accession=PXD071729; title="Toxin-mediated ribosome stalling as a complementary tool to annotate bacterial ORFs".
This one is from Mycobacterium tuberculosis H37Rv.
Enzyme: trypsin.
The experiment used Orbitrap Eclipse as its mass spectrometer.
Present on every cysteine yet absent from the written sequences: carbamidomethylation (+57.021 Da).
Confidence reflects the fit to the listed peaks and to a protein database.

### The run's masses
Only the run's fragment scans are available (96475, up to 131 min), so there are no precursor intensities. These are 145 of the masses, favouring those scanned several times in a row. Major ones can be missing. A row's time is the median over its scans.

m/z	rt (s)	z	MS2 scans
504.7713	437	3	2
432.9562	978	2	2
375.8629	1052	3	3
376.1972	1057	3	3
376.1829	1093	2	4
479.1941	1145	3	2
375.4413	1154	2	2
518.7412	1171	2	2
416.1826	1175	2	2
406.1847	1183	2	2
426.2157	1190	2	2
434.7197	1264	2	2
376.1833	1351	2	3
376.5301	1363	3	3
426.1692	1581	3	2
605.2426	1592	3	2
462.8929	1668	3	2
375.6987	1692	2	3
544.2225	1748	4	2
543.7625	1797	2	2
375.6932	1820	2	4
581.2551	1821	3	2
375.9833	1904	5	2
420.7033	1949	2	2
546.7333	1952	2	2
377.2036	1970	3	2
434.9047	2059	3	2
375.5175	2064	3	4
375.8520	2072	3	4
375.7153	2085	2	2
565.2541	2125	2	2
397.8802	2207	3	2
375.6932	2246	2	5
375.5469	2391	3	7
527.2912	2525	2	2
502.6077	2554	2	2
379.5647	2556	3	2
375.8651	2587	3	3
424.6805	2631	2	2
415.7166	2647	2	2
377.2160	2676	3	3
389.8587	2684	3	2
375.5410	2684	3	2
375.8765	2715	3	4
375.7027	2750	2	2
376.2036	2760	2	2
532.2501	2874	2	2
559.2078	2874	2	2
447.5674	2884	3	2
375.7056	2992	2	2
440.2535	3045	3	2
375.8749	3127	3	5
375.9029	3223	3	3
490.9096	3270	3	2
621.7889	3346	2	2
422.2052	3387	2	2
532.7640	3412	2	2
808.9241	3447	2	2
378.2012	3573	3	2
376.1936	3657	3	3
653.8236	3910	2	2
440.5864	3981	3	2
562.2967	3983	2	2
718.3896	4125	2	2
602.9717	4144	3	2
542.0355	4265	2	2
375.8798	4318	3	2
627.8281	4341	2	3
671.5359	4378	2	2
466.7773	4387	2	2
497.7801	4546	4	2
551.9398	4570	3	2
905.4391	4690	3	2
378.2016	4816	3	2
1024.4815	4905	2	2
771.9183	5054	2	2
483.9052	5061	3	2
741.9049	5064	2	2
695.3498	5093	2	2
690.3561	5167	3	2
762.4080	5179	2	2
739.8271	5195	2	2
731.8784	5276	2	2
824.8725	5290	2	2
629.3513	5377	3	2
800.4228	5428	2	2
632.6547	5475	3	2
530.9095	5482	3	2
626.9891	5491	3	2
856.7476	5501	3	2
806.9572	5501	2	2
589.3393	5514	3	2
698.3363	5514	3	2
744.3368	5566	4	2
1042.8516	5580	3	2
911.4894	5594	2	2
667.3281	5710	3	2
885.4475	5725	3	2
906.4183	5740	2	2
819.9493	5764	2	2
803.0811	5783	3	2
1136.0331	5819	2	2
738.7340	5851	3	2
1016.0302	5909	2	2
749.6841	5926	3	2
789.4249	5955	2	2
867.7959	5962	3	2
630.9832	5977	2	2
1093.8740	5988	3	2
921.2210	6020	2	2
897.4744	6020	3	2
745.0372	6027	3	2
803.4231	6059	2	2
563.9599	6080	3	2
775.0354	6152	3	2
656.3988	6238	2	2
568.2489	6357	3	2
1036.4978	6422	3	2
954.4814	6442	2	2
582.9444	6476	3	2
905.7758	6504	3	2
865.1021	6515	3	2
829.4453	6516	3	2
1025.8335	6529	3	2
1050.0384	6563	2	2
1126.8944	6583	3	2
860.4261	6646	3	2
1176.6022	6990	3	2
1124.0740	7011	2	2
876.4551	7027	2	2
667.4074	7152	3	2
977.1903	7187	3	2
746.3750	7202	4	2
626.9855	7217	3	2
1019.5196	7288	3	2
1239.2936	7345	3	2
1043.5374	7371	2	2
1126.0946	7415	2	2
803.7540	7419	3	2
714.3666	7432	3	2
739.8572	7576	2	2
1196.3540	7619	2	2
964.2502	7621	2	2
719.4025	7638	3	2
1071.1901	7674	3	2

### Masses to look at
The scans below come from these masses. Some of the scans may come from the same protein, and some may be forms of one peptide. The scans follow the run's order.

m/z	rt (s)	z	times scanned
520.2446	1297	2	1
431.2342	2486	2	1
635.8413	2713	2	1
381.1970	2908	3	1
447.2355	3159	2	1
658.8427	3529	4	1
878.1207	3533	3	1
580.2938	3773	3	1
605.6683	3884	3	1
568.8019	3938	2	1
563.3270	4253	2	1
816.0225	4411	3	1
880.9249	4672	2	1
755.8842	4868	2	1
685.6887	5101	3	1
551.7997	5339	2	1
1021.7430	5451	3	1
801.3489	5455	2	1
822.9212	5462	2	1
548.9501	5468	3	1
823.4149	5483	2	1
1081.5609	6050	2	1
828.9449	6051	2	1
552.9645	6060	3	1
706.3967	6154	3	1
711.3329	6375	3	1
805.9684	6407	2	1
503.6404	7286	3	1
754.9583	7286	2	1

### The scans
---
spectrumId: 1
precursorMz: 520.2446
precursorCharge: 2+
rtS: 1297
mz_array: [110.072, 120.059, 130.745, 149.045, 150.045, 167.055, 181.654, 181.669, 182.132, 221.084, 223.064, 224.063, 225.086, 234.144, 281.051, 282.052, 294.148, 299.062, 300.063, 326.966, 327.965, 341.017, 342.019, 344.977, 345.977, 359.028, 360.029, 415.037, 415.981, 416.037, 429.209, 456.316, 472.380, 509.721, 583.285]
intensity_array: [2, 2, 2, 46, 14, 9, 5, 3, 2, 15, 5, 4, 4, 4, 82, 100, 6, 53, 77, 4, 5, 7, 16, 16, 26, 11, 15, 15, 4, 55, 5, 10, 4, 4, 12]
Best hit: GGGDGLPHDSK, probability 0.60
From: PPE family protein PPE4 (PPE4, P9WI43), if the peptide is right
Peaks accounted for:
* 583.285 = y5
* 234.144 = y2
* 110.072 = imm H

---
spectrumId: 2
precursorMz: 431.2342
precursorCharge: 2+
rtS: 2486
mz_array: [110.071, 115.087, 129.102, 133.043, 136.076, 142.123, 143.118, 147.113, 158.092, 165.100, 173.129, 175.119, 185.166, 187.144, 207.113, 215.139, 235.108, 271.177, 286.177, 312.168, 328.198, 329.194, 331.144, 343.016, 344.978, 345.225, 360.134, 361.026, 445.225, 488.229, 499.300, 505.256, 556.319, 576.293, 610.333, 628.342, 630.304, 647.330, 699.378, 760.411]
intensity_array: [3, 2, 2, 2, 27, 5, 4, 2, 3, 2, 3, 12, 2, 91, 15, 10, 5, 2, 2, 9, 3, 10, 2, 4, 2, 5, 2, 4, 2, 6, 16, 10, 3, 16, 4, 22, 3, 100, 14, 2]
Best hit: TIAACGLR, probability 0.99
From: Anti-sigma factor antagonist (Rv1904, O07728)
Peaks accounted for:
* 647.330 = y6
* 187.144 = a2
* 576.293 = y5
* 175.119 = y1
* 505.256 = y4
* 215.139 = b2
* 488.229 = y4-NH3
* 345.225 = y3
* 158.092 = y1-NH3
* 630.304 = y6-NH3
* 328.198 = y3-NH3
* 360.134 = internal AACG
* 271.177 = y2-NH3
* 286.177 = b3
* 331.144 = internal CGL
* 760.411 = y7
* 133.043 = imm C(cam)
Likely co-fragmented peptide: YAEGLPGR (2+, m/z 431.72): b2 235.108, y3 329.194, y5 499.300, y6 628.342, y7 699.378

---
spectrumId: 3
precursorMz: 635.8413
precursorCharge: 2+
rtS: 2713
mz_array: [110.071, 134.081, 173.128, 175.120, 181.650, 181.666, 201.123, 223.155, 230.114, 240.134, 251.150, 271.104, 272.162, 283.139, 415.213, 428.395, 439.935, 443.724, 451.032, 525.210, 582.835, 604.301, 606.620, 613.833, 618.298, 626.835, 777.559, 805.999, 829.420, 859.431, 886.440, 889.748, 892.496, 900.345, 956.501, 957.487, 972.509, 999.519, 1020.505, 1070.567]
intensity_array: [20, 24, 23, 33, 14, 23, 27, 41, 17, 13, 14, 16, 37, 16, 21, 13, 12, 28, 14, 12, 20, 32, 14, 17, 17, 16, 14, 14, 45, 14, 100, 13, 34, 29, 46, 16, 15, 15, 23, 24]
Best hit: TVAIGPGAGPSSTR, probability 0.90
From: Anti-sigma factor antagonist (Rv1904, O07728)
Peaks accounted for:
* 886.440 = y10
* 829.420 = y9
* 272.162 = b3
* 175.120 = y1
* 604.301 = y6
* 443.724 = y10²⁺
* 201.123 = b2
* 1070.567 = y12
* 173.128 = a2
* 415.213 = y9²⁺
* 626.835 = p-H2O²⁺
* 283.139 = internal GPGA
* 999.519 = y11

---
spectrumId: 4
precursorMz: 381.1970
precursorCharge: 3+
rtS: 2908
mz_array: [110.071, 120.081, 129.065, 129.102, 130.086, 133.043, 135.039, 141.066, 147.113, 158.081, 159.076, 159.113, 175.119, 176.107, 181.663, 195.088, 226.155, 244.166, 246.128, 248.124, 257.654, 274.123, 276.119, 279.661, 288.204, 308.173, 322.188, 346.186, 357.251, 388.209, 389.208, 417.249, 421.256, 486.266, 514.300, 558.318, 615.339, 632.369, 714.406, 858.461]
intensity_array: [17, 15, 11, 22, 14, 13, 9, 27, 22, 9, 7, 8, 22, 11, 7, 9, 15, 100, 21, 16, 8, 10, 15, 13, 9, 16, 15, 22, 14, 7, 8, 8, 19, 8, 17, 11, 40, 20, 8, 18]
Best hit: ADPGSVGHVFR, probability 0.99
From: Anti-sigma-E factor RseA (rseA, L0T905)
Peaks accounted for:
* 615.339 = y5
* 175.119 = y1
* 421.256 = y3
* 858.461 = y8
* 110.071 = imm H
* 308.173 = y5²⁺
* 120.081 = imm F
* 322.188 = y2
* 279.661 = y4²⁺
* 558.318 = y4
* 714.406 = y6
* 159.076 = a2

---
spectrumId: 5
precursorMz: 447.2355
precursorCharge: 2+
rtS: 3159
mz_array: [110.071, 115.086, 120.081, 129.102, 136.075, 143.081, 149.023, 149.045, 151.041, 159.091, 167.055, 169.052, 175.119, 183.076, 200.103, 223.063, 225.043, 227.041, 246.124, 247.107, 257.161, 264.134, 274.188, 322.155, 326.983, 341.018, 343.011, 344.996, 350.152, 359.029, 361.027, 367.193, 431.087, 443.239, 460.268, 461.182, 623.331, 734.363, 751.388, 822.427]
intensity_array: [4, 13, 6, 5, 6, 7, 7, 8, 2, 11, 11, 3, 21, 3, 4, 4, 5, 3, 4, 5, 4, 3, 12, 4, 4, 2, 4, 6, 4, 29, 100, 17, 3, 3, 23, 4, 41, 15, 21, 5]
Best hit: AAQYWVR, probability 0.99
From: Probable membrane protein (Rv2799, I6XFB7)
Peaks accounted for:
* 623.331 = y4
* 460.268 = y3
* 751.388 = y5
* 175.119 = y1
* 734.363 = y5-NH3
* 115.086 = a2
* 274.188 = y2
* 159.091 = imm W
* 143.081 = b2
* 136.075 = imm Y
* 822.427 = y6
* 257.161 = y2-NH3
* 200.103 = internal AQ
* 322.155 = internal YW-CO
* 350.152 = internal YW
* 443.239 = y3-NH3

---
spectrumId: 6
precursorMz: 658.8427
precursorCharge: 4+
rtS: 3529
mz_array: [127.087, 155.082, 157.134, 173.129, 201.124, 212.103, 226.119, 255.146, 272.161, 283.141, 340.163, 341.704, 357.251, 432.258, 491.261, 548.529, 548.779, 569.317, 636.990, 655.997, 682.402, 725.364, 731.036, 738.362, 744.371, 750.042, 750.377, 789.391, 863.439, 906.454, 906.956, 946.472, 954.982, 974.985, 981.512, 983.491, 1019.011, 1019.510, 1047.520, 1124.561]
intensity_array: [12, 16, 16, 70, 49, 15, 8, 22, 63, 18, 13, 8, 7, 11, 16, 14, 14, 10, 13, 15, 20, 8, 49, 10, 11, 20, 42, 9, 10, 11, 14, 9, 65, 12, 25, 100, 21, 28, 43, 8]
Against scan 3, this peptide measures about 1361.67 Da heavier. Recurring here: that scan's b2 and b3. Moved by the same mass, divided by the ion's charge: that scan's y10²⁺ to 1124.561 (y23²⁺ here).
Best hit: TVAIGPGAGPSSTRPSSQPSDLHSGLR, probability 0.99
From: Anti-sigma factor antagonist (Rv1904, O07728)
Peaks accounted for:
* 983.491 = y19²⁺
* 173.129 = a2
* 954.982 = y18²⁺
* 272.161 = b3
* 201.124 = b2
* 731.036 = y22³⁺
* 1047.520 = y21²⁺
* 750.377 = y23³⁺ M+1
* 1019.510 = y20²⁺ M+1
* 981.512 = y9
* 1019.011 = y20²⁺
* 750.042 = y23³⁺
* 682.402 = y6
* 283.141 = internal GPGA
* 491.261 = y9²⁺
* 155.082 = internal GP
* 655.997 = y19³⁺
* 212.103 = internal GPG
* 906.956 = y17²⁺ M+1
* 636.990 = y18³⁺
* 974.985 = y19-NH3²⁺
* 127.087 = internal GP-CO
* 906.454 = y17²⁺
* 432.258 = y4
* 569.317 = y5
* 946.472 = y18-NH3²⁺
* 226.119 = internal QP
* 1124.561 = y23²⁺
* 341.704 = y6²⁺

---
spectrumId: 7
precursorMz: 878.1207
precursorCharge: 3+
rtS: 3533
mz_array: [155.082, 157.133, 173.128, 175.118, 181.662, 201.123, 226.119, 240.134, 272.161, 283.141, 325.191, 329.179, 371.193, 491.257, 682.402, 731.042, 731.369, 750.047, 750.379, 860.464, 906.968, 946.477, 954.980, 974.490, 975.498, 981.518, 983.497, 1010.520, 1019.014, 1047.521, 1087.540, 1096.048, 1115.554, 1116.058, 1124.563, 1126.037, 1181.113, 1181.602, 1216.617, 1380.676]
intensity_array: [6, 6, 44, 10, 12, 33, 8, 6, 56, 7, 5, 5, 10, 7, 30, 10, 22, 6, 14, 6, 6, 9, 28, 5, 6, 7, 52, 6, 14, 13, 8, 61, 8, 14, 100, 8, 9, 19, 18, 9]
Same neutral mass as scan 6, at another charge and at about the same time. The peaks in common include scan 6's y6, y9, y9²⁺, y18²⁺, y19²⁺, y20²⁺, y21²⁺ and y23²⁺.
Best hit: TVAIGPGAGPSSTRPSSQPSDLHSGLR, probability 0.90
From: Anti-sigma factor antagonist (Rv1904, O07728)
Peaks accounted for:
* 1124.563 = y23²⁺
* 1096.048 = y22²⁺
* 272.161 = b3
* 983.497 = y19²⁺
* 173.128 = a2
* 201.123 = b2
* 682.402 = y6
* 954.980 = y18²⁺
* 1216.617 = y25²⁺
* 1019.014 = y20²⁺
* 1116.058 = y23-NH3²⁺
* 1047.521 = y21²⁺
* 175.118 = y1
* 1380.676 = y13
* 1181.113 = y24²⁺
* 946.477 = y18-NH3²⁺
* 226.119 = internal QP
* 1115.554 = y23-H2O²⁺
* 1087.540 = y22-NH3²⁺
* 981.518 = y9
* 283.141 = internal GPGA
* 491.257 = y9²⁺
* 155.082 = internal GP
* 325.191 = internal IGPG
* 974.490 = y19-H2O²⁺

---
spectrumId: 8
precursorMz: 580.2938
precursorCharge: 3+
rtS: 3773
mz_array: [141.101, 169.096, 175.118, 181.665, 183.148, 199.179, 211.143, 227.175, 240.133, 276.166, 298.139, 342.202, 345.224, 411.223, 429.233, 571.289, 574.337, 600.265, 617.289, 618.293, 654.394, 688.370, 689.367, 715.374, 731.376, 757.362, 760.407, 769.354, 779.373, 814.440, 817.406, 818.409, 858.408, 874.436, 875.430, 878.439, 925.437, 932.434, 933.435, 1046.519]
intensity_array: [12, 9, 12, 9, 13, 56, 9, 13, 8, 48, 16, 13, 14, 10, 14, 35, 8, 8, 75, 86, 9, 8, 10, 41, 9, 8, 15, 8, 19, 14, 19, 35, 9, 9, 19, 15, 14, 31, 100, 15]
Best hit: PRVDDDAVGVPLTGN[Deamidated]GR, probability 0.30
From: Steroid 3-ketoacyl-CoA thiolase FadA6 (fadA6, I6XHJ3), if the peptide is right
Peaks accounted for:
* 715.374 = y7
* 925.437 = b9
* 814.440 = y8
* 175.118 = y1
* 769.354 = b7

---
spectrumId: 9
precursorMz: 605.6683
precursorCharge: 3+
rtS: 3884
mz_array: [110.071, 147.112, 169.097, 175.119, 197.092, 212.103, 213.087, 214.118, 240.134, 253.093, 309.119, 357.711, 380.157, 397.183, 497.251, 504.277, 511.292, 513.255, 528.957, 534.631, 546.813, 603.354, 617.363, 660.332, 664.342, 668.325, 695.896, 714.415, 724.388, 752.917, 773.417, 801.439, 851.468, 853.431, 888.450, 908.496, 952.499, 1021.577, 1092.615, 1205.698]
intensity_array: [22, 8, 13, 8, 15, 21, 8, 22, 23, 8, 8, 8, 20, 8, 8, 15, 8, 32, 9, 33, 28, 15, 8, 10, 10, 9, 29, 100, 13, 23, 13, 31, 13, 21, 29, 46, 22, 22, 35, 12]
Best hit: VNPNGGAIALGHPLGATGAK, probability 0.99
From: Steroid 3-ketoacyl-CoA thiolase FadA6 (fadA6, I6XHJ3)
Peaks accounted for:
* 714.415 = y8
* 908.496 = y10
* 1092.615 = y12
* 534.631 = y18³⁺
* 801.439 = y18²⁺
* 695.896 = y16²⁺
* 546.813 = y12²⁺
* 752.917 = y17²⁺
* 214.118 = b2
* 1021.577 = y11
* 110.071 = imm H
* 212.103 = internal NP
* 504.277 = y6
* 603.354 = y13²⁺
* 197.092 = b2-NH3
* 851.468 = y9
* 1205.698 = y13
* 617.363 = y7
* 357.711 = y8²⁺
* 147.112 = y1
* 397.183 = internal PNGGA
* 511.292 = y11²⁺

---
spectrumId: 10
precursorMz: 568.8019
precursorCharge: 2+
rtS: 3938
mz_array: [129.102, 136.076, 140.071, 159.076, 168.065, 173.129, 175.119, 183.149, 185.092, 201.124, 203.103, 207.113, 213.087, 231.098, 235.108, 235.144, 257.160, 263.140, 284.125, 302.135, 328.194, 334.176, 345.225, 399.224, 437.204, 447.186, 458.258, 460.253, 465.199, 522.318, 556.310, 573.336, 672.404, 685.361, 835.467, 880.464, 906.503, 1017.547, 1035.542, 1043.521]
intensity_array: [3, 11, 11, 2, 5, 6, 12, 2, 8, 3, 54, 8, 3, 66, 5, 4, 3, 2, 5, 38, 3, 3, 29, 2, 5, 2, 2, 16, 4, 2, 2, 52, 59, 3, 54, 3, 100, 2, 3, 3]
Best hit: TEAYVIDAVR, probability 0.99
From: Steroid 3-ketoacyl-CoA thiolase FadA6 (fadA6, I6XHJ3)
Peaks accounted for:
* 906.503 = y8
* 231.098 = b2
* 672.404 = y6
* 835.467 = y7
* 203.103 = a2
* 573.336 = y5
* 302.135 = b3
* 345.225 = y3
* 460.253 = y4
* 175.119 = y1
* 136.076 = imm Y
* 207.113 = internal AY-CO
* 284.125 = b3-H2O
* 235.108 = internal AY
* 437.204 = a4
* 465.199 = b4
* 235.144 = internal YV-CO
* 1035.542 = y9
* 334.176 = internal AYV
* 328.194 = y3-NH3
* 213.087 = b2-H2O
* 257.160 = y2-NH3
* 447.186 = b4-H2O
* 556.310 = y5-NH3
* 399.224 = internal VIDA
* 263.140 = internal YV

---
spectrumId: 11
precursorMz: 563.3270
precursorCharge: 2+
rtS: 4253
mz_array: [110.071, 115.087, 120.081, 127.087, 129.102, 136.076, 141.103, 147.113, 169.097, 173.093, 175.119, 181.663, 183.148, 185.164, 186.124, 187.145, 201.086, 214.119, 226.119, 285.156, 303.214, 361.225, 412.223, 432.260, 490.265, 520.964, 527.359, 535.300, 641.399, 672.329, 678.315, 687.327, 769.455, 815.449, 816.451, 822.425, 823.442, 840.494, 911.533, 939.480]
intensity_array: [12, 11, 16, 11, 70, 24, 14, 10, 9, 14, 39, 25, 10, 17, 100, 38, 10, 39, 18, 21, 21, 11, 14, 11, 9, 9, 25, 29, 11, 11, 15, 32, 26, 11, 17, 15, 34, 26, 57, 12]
Best hit: no confident match

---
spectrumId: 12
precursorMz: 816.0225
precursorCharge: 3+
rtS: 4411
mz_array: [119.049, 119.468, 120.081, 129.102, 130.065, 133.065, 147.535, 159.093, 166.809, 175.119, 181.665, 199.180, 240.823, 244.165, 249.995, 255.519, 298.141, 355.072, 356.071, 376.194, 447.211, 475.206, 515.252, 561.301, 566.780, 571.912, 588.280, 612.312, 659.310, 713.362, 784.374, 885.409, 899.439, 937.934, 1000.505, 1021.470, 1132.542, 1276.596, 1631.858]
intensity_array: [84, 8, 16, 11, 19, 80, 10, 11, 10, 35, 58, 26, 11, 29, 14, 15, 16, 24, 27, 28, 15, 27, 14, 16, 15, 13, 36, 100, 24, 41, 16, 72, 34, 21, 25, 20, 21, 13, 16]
Best hit: MPM[Oxidation]VPGTWEQGSNEPEAPDGSGR at M+1, probability 0.55; or M[Oxidation]PMVPGTWEQGSNEPEAPDGSGR at M+1, probability 0.35
Localization is not certain.
From: PPE family protein PPE4 (PPE4, P9WI43)
Peaks accounted for (best match):
* 885.409 = y9
* 588.280 = y6
* 175.119 = y1
* 376.194 = y4
* 475.206 = b4
* 659.310 = y7
* 298.141 = internal PEA
* 447.211 = a4
* 159.093 = imm W

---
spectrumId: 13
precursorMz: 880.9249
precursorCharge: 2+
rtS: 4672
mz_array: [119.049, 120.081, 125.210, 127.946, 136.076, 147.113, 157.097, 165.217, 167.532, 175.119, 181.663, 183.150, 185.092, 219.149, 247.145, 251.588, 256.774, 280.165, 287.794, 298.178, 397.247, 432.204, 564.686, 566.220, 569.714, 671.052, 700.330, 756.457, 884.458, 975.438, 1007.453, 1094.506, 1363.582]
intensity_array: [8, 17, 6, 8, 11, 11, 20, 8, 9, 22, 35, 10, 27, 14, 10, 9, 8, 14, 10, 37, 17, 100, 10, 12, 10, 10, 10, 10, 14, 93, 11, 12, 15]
Best hit: SPIVATTDPSPFDPCR at M+1, probability 0.85
From: Probable membrane protein (Rv2799, I6XFB7)
Peaks accounted for:
* 432.204 = y3
* 975.438 = y8
* 298.178 = b3
* 185.092 = b2
* 175.119 = y1
* 157.097 = a2
* 397.247 = b4
* 120.081 = imm F
* 1363.582 = y12
* 280.165 = b3-H2O

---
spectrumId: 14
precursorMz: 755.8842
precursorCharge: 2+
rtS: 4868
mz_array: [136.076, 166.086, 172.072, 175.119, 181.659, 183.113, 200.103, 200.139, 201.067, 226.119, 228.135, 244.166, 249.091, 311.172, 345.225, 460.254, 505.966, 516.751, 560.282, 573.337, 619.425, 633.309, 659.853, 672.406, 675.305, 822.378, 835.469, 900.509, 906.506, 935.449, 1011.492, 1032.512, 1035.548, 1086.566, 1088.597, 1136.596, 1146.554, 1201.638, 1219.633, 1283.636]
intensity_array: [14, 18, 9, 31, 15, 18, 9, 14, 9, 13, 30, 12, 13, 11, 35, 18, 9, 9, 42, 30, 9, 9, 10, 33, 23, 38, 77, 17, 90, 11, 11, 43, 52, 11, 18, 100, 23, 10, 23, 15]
Compared with scan 10, this peptide measures about 374.16 Da heavier. Recurring here: scan 10's y1, y3, y4, y5, y6, y7, y8 and y9.
Best hit: GAVM[Oxidation]TEAYVIDAVR, probability 0.99
From: Steroid 3-ketoacyl-CoA thiolase FadA6 (fadA6, I6XHJ3)
Peaks accounted for:
* 1136.596 = y10
* 906.506 = y8
* 835.469 = y7
* 1035.548 = y9
* 345.225 = y3
* 672.406 = y6
* 175.119 = y1
* 573.337 = y5
* 228.135 = b3
* 1219.633 = y11-CH4SO
* 460.254 = y4
* 1283.636 = y11
* 200.139 = a3
* 136.076 = imm Y
* 249.091 = internal M[Oxidation]T
* 311.172 = b4-CH4SO
* 633.309 = y11-H2O²⁺

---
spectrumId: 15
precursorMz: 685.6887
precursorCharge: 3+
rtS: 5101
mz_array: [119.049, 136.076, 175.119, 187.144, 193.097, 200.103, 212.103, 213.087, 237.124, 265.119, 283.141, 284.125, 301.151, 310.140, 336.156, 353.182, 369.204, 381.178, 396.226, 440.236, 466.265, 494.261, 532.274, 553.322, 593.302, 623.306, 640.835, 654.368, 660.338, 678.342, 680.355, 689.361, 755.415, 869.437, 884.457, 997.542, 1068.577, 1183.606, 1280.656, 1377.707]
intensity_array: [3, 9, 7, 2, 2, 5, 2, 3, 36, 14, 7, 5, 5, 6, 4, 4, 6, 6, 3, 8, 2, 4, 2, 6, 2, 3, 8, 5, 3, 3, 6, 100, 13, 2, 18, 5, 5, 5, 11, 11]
Best hit: TYAQTLPPDAIETTIAGHR, probability 0.99
From: Probable membrane protein (Rv2799, I6XFB7)
Peaks accounted for:
* 689.361 = y13²⁺
* 237.124 = a2
* 884.457 = y8
* 265.119 = b2
* 755.415 = y7
* 1280.656 = y12
* 1377.707 = y13
* 136.076 = imm Y
* 440.236 = y4
* 640.835 = y12²⁺
* 175.119 = y1
* 283.141 = internal AQT-H2O
* 381.178 = internal PPDA
* 680.355 = y13-H2O²⁺
* 553.322 = y5
* 310.140 = internal PPD
* 369.204 = y3
* 1068.577 = y10
* 654.368 = y6
* 1183.606 = y11
* 284.125 = internal PDA
* 997.542 = y9
* 301.151 = internal AQT
* 200.103 = internal AQ
* 494.261 = internal PPDAI
* 336.156 = b3
* 678.342 = b6
* 213.087 = internal PD
* 623.306 = internal PPDAIE
* 660.338 = b6-H2O

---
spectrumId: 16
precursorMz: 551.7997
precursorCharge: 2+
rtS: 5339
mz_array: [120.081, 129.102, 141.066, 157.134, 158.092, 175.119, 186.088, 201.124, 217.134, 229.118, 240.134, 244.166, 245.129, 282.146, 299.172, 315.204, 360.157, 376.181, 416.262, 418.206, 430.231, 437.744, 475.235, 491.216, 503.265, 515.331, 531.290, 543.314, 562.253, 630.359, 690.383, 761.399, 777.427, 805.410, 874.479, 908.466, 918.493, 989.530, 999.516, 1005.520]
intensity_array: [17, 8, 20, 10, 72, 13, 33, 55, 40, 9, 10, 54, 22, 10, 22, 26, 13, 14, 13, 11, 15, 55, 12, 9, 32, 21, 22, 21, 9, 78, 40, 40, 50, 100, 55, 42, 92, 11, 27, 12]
Best hit: DIPFDVIQR, probability 0.99
From: Probable membrane protein (Rv2799, I6XFB7)
Peaks accounted for:
* 630.359 = y5
* 158.092 = y1-NH3
* 201.124 = a2
* 437.744 = y7²⁺
* 874.479 = y7
* 777.427 = y6
* 515.331 = y4
* 120.081 = imm F
* 360.157 = internal PFD
* 416.262 = y3
* 175.119 = y1
* 229.118 = b2
Likely co-fragmented peptide: NALDFLDAPK (2+, m/z 552.29): b2 186.088, y2 244.166, b3 299.172, y3 315.204, y4 430.231, y5 543.314, y6 690.383, y7 805.410, y8 918.493, y9 989.530

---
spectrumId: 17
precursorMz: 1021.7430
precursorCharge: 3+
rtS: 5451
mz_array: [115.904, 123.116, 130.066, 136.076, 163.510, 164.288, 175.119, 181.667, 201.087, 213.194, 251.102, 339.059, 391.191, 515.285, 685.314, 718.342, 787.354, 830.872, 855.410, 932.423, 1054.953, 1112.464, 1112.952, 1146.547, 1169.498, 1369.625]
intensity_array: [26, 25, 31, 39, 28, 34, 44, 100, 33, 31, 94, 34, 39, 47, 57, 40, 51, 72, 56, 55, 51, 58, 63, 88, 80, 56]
Best hit: DYGDEFLDMDSDSGFGPSTGDHGAQASER, probability 0.90
From: PPE family protein PPE4 (PPE4, P9WI43)
Peaks accounted for:
* 251.102 = a2
* 830.872 = y17²⁺
* 1112.464 = y22²⁺
* 685.314 = y14²⁺
* 1369.625 = y14
* 855.410 = y8
* 787.354 = y16²⁺
* 1054.953 = y21²⁺
* 175.119 = y1
* 718.342 = y7
* 136.076 = imm Y
* 391.191 = y3

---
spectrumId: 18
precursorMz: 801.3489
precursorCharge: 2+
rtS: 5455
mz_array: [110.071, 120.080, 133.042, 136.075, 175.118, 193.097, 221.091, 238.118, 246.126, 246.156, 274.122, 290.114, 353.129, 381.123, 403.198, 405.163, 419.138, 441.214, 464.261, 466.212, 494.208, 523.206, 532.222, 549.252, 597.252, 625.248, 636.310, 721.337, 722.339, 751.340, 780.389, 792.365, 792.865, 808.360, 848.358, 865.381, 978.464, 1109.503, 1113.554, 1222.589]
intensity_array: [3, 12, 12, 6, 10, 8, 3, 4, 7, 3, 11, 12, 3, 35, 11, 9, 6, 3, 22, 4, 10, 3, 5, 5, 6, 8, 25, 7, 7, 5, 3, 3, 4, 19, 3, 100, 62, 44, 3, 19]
Best hit: DPEGDHHPRPSDDK, probability 0.60
From: Uncharacterized protein (ERS007661_01928, A0A655FDW9), if the peptide is right
Peaks accounted for:
* 110.071 = imm H
Likely co-fragmented peptide: GYCLMIGGDGDAFAR (2+, m/z 801.86): y1 175.118, b2 221.091, y2 246.156, b3 381.123, y4 464.261, b4 494.208, b5 625.248, y6 636.310, y7 751.340, y8 808.360, y9 865.381, y10 978.464, y11 1109.503, y12 1222.589

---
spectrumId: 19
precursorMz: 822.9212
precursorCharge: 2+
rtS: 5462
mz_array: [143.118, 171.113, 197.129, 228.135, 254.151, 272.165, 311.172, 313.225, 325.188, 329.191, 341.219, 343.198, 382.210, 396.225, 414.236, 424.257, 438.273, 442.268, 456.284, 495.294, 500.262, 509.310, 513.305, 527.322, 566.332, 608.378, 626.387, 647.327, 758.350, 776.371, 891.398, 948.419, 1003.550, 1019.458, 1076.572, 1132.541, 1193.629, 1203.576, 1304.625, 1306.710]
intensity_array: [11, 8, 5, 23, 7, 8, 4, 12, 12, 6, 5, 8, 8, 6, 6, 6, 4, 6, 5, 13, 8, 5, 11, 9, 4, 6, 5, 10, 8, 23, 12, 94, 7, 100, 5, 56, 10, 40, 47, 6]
Best hit: AVGLTALAGDEFGNGPR, probability 0.99
From: PPE family protein PPE4 (PPE4, P9WI43)
Peaks accounted for:
* 1019.458 = y10
* 948.419 = y9
* 1132.541 = y11
* 1304.625 = y13
* 1203.576 = y12
* 776.371 = y7
* 228.135 = b3
* 495.294 = b6-H2O
* 313.225 = a4
* 891.398 = y8
* 143.118 = a2
* 513.305 = b6
* 647.327 = y6
* 343.198 = internal GLTA
* 500.262 = y5
* 171.113 = b2
* 442.268 = b5
* 329.191 = y3
* 424.257 = b5-H2O
* 608.378 = b7-H2O
* 626.387 = b7
* 341.219 = b4

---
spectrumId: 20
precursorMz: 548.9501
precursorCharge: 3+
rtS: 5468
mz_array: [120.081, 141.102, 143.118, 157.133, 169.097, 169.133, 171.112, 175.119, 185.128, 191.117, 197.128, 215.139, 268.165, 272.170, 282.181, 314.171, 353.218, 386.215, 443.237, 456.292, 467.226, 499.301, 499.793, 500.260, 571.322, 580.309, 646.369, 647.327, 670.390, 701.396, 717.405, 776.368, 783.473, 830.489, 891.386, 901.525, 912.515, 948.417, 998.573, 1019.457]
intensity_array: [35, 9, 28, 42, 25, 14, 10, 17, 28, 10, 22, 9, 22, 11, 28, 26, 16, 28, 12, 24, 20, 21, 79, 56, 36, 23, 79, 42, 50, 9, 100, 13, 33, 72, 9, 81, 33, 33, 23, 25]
Same neutral mass as scan 19, in a different charge state and at about the same time. Shared peaks include scan 19's b2, y5, y6, y7, y8, y9 and y10.
Best hit: AVGLTALAGDEFGNGPR, probability 0.99
From: PPE family protein PPE4 (PPE4, P9WI43)
Peaks accounted for:
* 500.260 = y5
* 647.327 = y6
* 120.081 = imm F
* 948.417 = y9
* 143.118 = a2
* 1019.457 = y10
* 175.119 = y1
* 776.368 = y7
* 443.237 = y4
* 272.170 = y2
* 171.112 = b2
* 891.386 = y8
Likely co-fragmented peptide: VPALAFLPNR (2+, m/z 549.33): b2 197.128, b3 268.165, y3 386.215, y4 499.301, y5 646.369, y6 717.405, y7 830.489, y8 901.525, y9 998.573

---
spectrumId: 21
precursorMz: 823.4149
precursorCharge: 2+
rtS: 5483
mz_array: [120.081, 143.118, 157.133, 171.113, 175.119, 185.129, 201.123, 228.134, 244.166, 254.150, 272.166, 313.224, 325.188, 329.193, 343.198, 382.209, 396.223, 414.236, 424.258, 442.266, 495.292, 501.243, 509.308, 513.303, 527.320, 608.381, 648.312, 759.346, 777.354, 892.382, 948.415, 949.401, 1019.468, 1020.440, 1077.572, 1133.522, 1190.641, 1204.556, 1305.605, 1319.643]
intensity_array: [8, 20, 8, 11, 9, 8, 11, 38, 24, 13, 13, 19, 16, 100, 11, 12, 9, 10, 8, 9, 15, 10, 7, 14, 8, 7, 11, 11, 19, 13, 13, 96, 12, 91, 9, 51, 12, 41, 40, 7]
Against scan 20, the neutral mass is about 0.99 Da heavier. Shared peaks include that scan's b2 and y1. Shifted by that mass: that scan's y5 to 501.243, y6 to 648.312, y7 to 777.354, y8 to 892.382, y9 to 949.401.
Best hit: AVGLTALAGDEFGN[Deamidated]GPR, probability 0.98
From: PPE family protein PPE4 (PPE4, P9WI43)
Peaks accounted for:
* 329.193 = y3
* 949.401 = y9
* 1020.440 = y10
* 1133.522 = y11
* 1204.556 = y12
* 1305.605 = y13
* 228.134 = b3
* 143.118 = a2
* 777.354 = y7
* 495.292 = b6-H2O
* 513.303 = b6
* 892.382 = y8
* 171.113 = b2
* 648.312 = y6
* 759.346 = y7-H2O
* 343.198 = internal GLTA
* 501.243 = y5
* 175.119 = y1
* 442.266 = b5
* 185.129 = internal AL
* 424.258 = b5-H2O
* 120.081 = imm F
* 157.133 = internal AL-CO
* 608.381 = b7-H2O

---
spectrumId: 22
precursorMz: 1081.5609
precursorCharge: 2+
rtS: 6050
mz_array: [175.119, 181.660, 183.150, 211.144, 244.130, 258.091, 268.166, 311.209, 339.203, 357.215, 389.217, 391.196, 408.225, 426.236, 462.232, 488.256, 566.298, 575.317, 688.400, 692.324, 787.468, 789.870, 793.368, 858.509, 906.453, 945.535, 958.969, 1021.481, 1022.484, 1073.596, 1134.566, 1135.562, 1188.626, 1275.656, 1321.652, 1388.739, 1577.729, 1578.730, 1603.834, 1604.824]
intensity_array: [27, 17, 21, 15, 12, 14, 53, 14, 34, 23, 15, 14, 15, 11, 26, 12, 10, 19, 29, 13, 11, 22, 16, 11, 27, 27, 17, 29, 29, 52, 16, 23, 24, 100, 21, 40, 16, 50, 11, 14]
Best hit: LTAAMASQISDGASAVLLASER, probability 0.99
From: Steroid 3-ketoacyl-CoA thiolase FadA6 (fadA6, I6XHJ3)
Peaks accounted for:
* 1275.656 = y13
* 268.166 = b3-H2O
* 1073.596 = y11
* 1388.739 = y14
* 339.203 = b4-H2O
* 688.400 = y6
* 945.535 = y9
* 175.119 = y1
* 462.232 = y4
* 1188.626 = y12
* 357.215 = b4
* 575.317 = y5
* 391.196 = y3
* 1604.824 = y16 M+1
* 244.130 = internal TAA
* 488.256 = b5
* 1603.834 = y16
* 858.509 = y8
* 787.468 = y7
Likely co-fragmented peptide: SSAPLGAPCWIDLTTSDVDR (2+, m/z 1081.02): y3 389.217, y6 692.324, y7 793.368, y8 906.453, y9 1021.481, y10 1134.566, y13 1577.729

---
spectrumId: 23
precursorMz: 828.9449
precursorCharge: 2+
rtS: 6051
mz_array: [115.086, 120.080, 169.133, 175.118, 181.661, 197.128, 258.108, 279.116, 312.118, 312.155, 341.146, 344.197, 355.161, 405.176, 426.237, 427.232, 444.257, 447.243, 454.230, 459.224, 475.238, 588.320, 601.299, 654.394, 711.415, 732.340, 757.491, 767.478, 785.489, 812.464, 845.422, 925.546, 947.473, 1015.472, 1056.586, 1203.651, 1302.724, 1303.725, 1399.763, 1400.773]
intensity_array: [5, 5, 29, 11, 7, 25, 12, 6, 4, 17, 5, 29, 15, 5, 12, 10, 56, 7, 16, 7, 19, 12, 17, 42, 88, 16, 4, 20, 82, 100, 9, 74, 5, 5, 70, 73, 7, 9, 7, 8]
Best hit: AADPVFMLTGPIPATR, probability 0.99
From: Steroid 3-ketoacyl-CoA thiolase FadA6 (fadA6, I6XHJ3)
Peaks accounted for:
* 812.464 = y8
* 711.415 = y7
* 925.546 = y9
* 1203.651 = y11
* 1056.586 = y10
* 444.257 = y4
* 654.394 = y6
* 169.133 = internal PV-CO
* 344.197 = internal PVF
* 197.128 = internal PV
* 475.238 = internal PVFM
* 601.299 = b6
* 312.155 = internal DPV
* 454.230 = b5
* 732.340 = b7
* 355.161 = b4
* 258.108 = b3
* 426.237 = a5
* 588.320 = internal PVFML
* 175.118 = y1
* 427.232 = y4-NH3
* 845.422 = b8
* 1303.725 = y12 M+1
* 459.224 = internal DPVF
* 1302.724 = y12
* 279.116 = internal FM
* 120.080 = imm F
* 115.086 = a2

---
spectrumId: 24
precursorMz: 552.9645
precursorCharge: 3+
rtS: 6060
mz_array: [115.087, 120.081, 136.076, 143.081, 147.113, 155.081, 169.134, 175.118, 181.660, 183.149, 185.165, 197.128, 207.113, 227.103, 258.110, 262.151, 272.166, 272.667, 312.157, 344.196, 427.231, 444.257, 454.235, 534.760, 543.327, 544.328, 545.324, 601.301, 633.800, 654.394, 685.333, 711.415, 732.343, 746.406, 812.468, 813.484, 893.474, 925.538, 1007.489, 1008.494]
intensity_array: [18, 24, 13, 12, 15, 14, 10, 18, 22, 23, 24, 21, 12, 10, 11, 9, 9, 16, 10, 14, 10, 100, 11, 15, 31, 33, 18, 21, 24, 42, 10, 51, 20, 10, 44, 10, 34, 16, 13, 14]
Same neutral mass as scan 23, at another charge and at about the same time. The peaks in common include that scan's b6, b7, y1, y4, y6, y7, y8 and y9.
Best hit: AADPVFMLTGPIPATR, probability 0.99
From: Steroid 3-ketoacyl-CoA thiolase FadA6 (fadA6, I6XHJ3)
Peaks accounted for:
* 444.257 = y4
* 711.415 = y7
* 812.468 = y8
* 654.394 = y6
* 120.081 = imm F
* 601.301 = b6
* 197.128 = internal PV
* 732.343 = b7
* 175.118 = y1
* 115.087 = a2
* 925.538 = y9
* 344.196 = internal PVF
* 155.081 = internal GP
* 143.081 = b2
* 258.110 = b3
* 454.235 = b5
* 312.157 = internal DPV
* 427.231 = y4-NH3
* 169.134 = internal PV-CO

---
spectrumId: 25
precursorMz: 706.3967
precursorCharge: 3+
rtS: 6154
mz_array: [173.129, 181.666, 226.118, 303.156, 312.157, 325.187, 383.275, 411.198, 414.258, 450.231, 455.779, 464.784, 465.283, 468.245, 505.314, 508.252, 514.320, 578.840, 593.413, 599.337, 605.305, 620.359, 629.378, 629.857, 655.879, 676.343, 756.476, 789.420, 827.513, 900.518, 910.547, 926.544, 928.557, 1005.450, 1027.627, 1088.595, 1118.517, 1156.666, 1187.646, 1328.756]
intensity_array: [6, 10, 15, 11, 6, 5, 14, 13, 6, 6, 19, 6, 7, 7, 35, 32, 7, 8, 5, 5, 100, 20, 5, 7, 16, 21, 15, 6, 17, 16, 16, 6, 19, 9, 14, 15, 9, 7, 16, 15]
Best hit: RLIPLYATVETALAPPPSAH, probability 0.99
From: Anti-sigma factor antagonist (Rv1904, O07728)
Peaks accounted for:
* 605.305 = y6
* 505.314 = b9-H2O²⁺
* 508.252 = y5
* 676.343 = y7
* 620.359 = b11-H2O²⁺
* 928.557 = b8
* 455.779 = b8-H2O²⁺
* 827.513 = b7
* 655.879 = b12-H2O²⁺
* 910.547 = b8-H2O
* 1328.756 = b12
* 756.476 = b6
* 383.275 = b3
* 1027.627 = b9
* 411.198 = y4
* 303.156 = y6²⁺
* 578.840 = b10²⁺
* 1156.666 = b10
* 514.320 = b9²⁺
* 465.283 = b8²⁺ M+1
* 464.784 = b8²⁺
* 450.231 = internal PPPSA
* 789.420 = y8
* 414.258 = b7²⁺
* 593.413 = b5

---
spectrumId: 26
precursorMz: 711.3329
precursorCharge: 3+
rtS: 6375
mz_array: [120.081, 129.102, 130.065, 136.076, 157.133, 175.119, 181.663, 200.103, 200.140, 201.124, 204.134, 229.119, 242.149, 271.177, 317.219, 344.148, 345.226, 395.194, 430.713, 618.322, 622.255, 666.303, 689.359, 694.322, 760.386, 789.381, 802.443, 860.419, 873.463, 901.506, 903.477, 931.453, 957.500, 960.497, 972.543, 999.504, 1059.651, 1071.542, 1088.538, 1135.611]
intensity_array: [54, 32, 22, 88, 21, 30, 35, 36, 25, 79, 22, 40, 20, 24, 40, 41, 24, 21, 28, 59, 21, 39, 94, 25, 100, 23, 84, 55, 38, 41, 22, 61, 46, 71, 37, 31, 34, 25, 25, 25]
Best hit: DLDFMGSCAYAVLAQESVR, probability 0.99
From: Anti-sigma factor antagonist (Rv1904, O07728)
Peaks accounted for:
* 689.359 = y6
* 136.076 = imm Y
* 802.443 = y7
* 201.124 = a2
* 618.322 = y5
* 120.081 = imm F
* 901.506 = y8
* 344.148 = b3
* 229.119 = b2
* 972.543 = y9
* 200.103 = internal AQ
* 175.119 = y1
* 1135.611 = y10
* 622.255 = b5

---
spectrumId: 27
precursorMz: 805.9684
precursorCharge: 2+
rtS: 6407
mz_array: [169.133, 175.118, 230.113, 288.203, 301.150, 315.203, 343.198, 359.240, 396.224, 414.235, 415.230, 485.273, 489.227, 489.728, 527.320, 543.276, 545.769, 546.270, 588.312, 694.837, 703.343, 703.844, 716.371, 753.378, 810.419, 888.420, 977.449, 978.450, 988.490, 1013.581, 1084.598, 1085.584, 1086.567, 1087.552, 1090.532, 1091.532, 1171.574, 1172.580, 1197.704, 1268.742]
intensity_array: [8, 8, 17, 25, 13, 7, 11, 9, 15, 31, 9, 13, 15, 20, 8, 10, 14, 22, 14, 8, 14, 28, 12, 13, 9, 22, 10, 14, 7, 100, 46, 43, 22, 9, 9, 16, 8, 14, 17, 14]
Best hit: SAAIAIAPGPFVIDIR, probability 0.90
From: Anti-sigma factor antagonist (Rv1904, O07728)
Peaks accounted for:
* 1013.581 = y9
* 1084.598 = y10
* 414.235 = b5
* 288.203 = y2
* 1197.704 = y11
* 230.113 = b3
* 396.224 = b5-H2O
* 1268.742 = y12
* 343.198 = b4
* 175.118 = y1
* 527.320 = b6
* 315.203 = a4
Likely co-fragmented peptide: RHPDLDENLISDVILGCVSPVGDQGGDIAR (4+, m/z 805.15): y3 359.240, y6 588.312, y7 716.371, y9 888.420, b8 977.449, b9 1090.532, y12 1171.574

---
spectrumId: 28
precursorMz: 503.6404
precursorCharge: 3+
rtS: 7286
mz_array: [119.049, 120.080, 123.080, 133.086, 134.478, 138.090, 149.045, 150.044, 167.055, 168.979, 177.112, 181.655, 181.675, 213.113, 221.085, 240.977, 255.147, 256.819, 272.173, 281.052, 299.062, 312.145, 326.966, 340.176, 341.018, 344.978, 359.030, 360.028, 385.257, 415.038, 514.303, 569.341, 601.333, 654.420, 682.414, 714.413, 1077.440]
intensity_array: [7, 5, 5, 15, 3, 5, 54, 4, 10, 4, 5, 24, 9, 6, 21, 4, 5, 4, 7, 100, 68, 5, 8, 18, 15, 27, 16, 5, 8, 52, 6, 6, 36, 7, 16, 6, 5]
Best hit: IPSTLLGLLSEIPR, probability 0.90
From: Anti-sigma-E factor RseA (rseA, L0T905)
Peaks accounted for:
* 601.333 = y5
* 682.414 = b7
* 385.257 = y3
* 272.173 = y2
* 654.420 = a7
* 514.303 = y4
* 714.413 = y6
* 255.147 = y2-NH3

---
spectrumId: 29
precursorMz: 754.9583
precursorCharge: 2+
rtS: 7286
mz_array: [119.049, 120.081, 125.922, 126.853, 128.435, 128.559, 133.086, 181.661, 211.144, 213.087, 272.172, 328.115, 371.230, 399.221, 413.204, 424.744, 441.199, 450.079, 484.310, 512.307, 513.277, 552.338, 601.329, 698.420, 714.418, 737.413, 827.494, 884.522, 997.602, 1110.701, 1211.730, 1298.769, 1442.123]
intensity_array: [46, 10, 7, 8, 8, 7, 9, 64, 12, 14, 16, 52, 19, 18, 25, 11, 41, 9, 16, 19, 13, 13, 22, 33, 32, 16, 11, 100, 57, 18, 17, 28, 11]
Same neutral mass as scan 28, at another charge and at about the same time. Shared peaks include that scan's y2, y5 and y6.
Best hit: IPSTLLGLLSEIPR, probability 0.99
From: Anti-sigma-E factor RseA (rseA, L0T905)
Peaks accounted for:
* 884.522 = y8
* 997.602 = y9
* 698.420 = y13²⁺
* 714.418 = y6
* 1298.769 = y12
* 601.329 = y5
* 512.307 = b5
* 371.230 = a4
* 399.221 = b4
* 1110.701 = y10
* 1211.730 = y11
* 272.172 = y2
* 484.310 = a5
* 211.144 = b2
* 827.494 = y7

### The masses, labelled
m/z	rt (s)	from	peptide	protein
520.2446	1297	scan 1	GGGDGLPHDSK (uncertain)	PPE4, if the peptide is right
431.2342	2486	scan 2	TIAACGLR	Anti-sigma factor antagonist (O07728)
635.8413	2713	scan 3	TVAIGPGAGPSSTR	Anti-sigma factor antagonist (O07728)
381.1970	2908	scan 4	ADPGSVGHVFR	rseA
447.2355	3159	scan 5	AAQYWVR	Probable membrane protein (I6XFB7)
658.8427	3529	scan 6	TVAIGPGAGPSSTRPSSQPSDLHSGLR	Anti-sigma factor antagonist (O07728)
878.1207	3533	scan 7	TVAIGPGAGPSSTRPSSQPSDLHSGLR	Anti-sigma factor antagonist (O07728)
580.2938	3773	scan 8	PRVDDDAVGVPLTGN[Deamidated]GR (only a guess)	fadA6, if the peptide is right
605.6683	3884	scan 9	VNPNGGAIALGHPLGATGAK	fadA6
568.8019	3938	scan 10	TEAYVIDAVR	fadA6
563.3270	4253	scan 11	unlabelled	-
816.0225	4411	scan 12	MPM[Oxidation]VPGTWEQGSNEPEAPDGSGR at M+1 (site uncertain)	PPE4
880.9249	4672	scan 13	SPIVATTDPSPFDPCR at M+1	Probable membrane protein (I6XFB7)
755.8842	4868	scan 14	GAVM[Oxidation]TEAYVIDAVR	fadA6
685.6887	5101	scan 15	TYAQTLPPDAIETTIAGHR	Probable membrane protein (I6XFB7)
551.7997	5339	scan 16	DIPFDVIQR	Probable membrane protein (I6XFB7)
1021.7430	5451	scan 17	DYGDEFLDMDSDSGFGPSTGDHGAQASER	PPE4
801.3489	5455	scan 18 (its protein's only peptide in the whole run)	DPEGDHHPRPSDDK (uncertain)	Uncharacterized protein (A0A655FDW9), if the peptide is right (rests on one peptide)
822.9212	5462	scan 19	AVGLTALAGDEFGNGPR	PPE4
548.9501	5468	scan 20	AVGLTALAGDEFGNGPR	PPE4
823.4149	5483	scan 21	AVGLTALAGDEFGN[Deamidated]GPR	PPE4
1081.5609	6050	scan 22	LTAAMASQISDGASAVLLASER	fadA6
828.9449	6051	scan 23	AADPVFMLTGPIPATR	fadA6
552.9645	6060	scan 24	AADPVFMLTGPIPATR	fadA6
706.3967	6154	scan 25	RLIPLYATVETALAPPPSAH	Anti-sigma factor antagonist (O07728)
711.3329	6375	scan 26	DLDFMGSCAYAVLAQESVR	Anti-sigma factor antagonist (O07728)
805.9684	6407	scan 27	SAAIAIAPGPFVIDIR	Anti-sigma factor antagonist (O07728)
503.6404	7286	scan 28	IPSTLLGLLSEIPR	rseA
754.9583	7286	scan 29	IPSTLLGLLSEIPR	rseA

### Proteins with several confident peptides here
- Scans 2, 3, 6, 7, 25, 26 and 27: 6 peptides of Anti-sigma factor antagonist (Rv1904, O07728). These scans cover residues 3-29, 62-96 and 116-143 of its 143 residues.
- Scans 4, 28 and 29: 2 peptides of Anti-sigma-E factor RseA (rseA, L0T905). These scans cover residues 2-12 and 95-108 of its 154 residues.
- Scans 5, 13, 15 and 16: 4 peptides of Probable membrane protein (Rv2799, I6XFB7). These scans cover residues 68-92 and 126-151 of its 209 residues.
- Scans 9, 10, 14, 22, 23 and 24: 5 peptides of Steroid 3-ketoacyl-CoA thiolase FadA6 (fadA6, I6XHJ3). These scans cover residues 19-32, 256-277, 297-312 and 352-371 of its 407 residues. Scan 8 may belong here too.
- Scans 12, 17, 19, 20 and 21: 3 peptides of PPE family protein PPE4 (PPE4, P9WI43). These scans cover residues 416-444 and 463-502 of its 513 residues. Scan 1 may belong here too.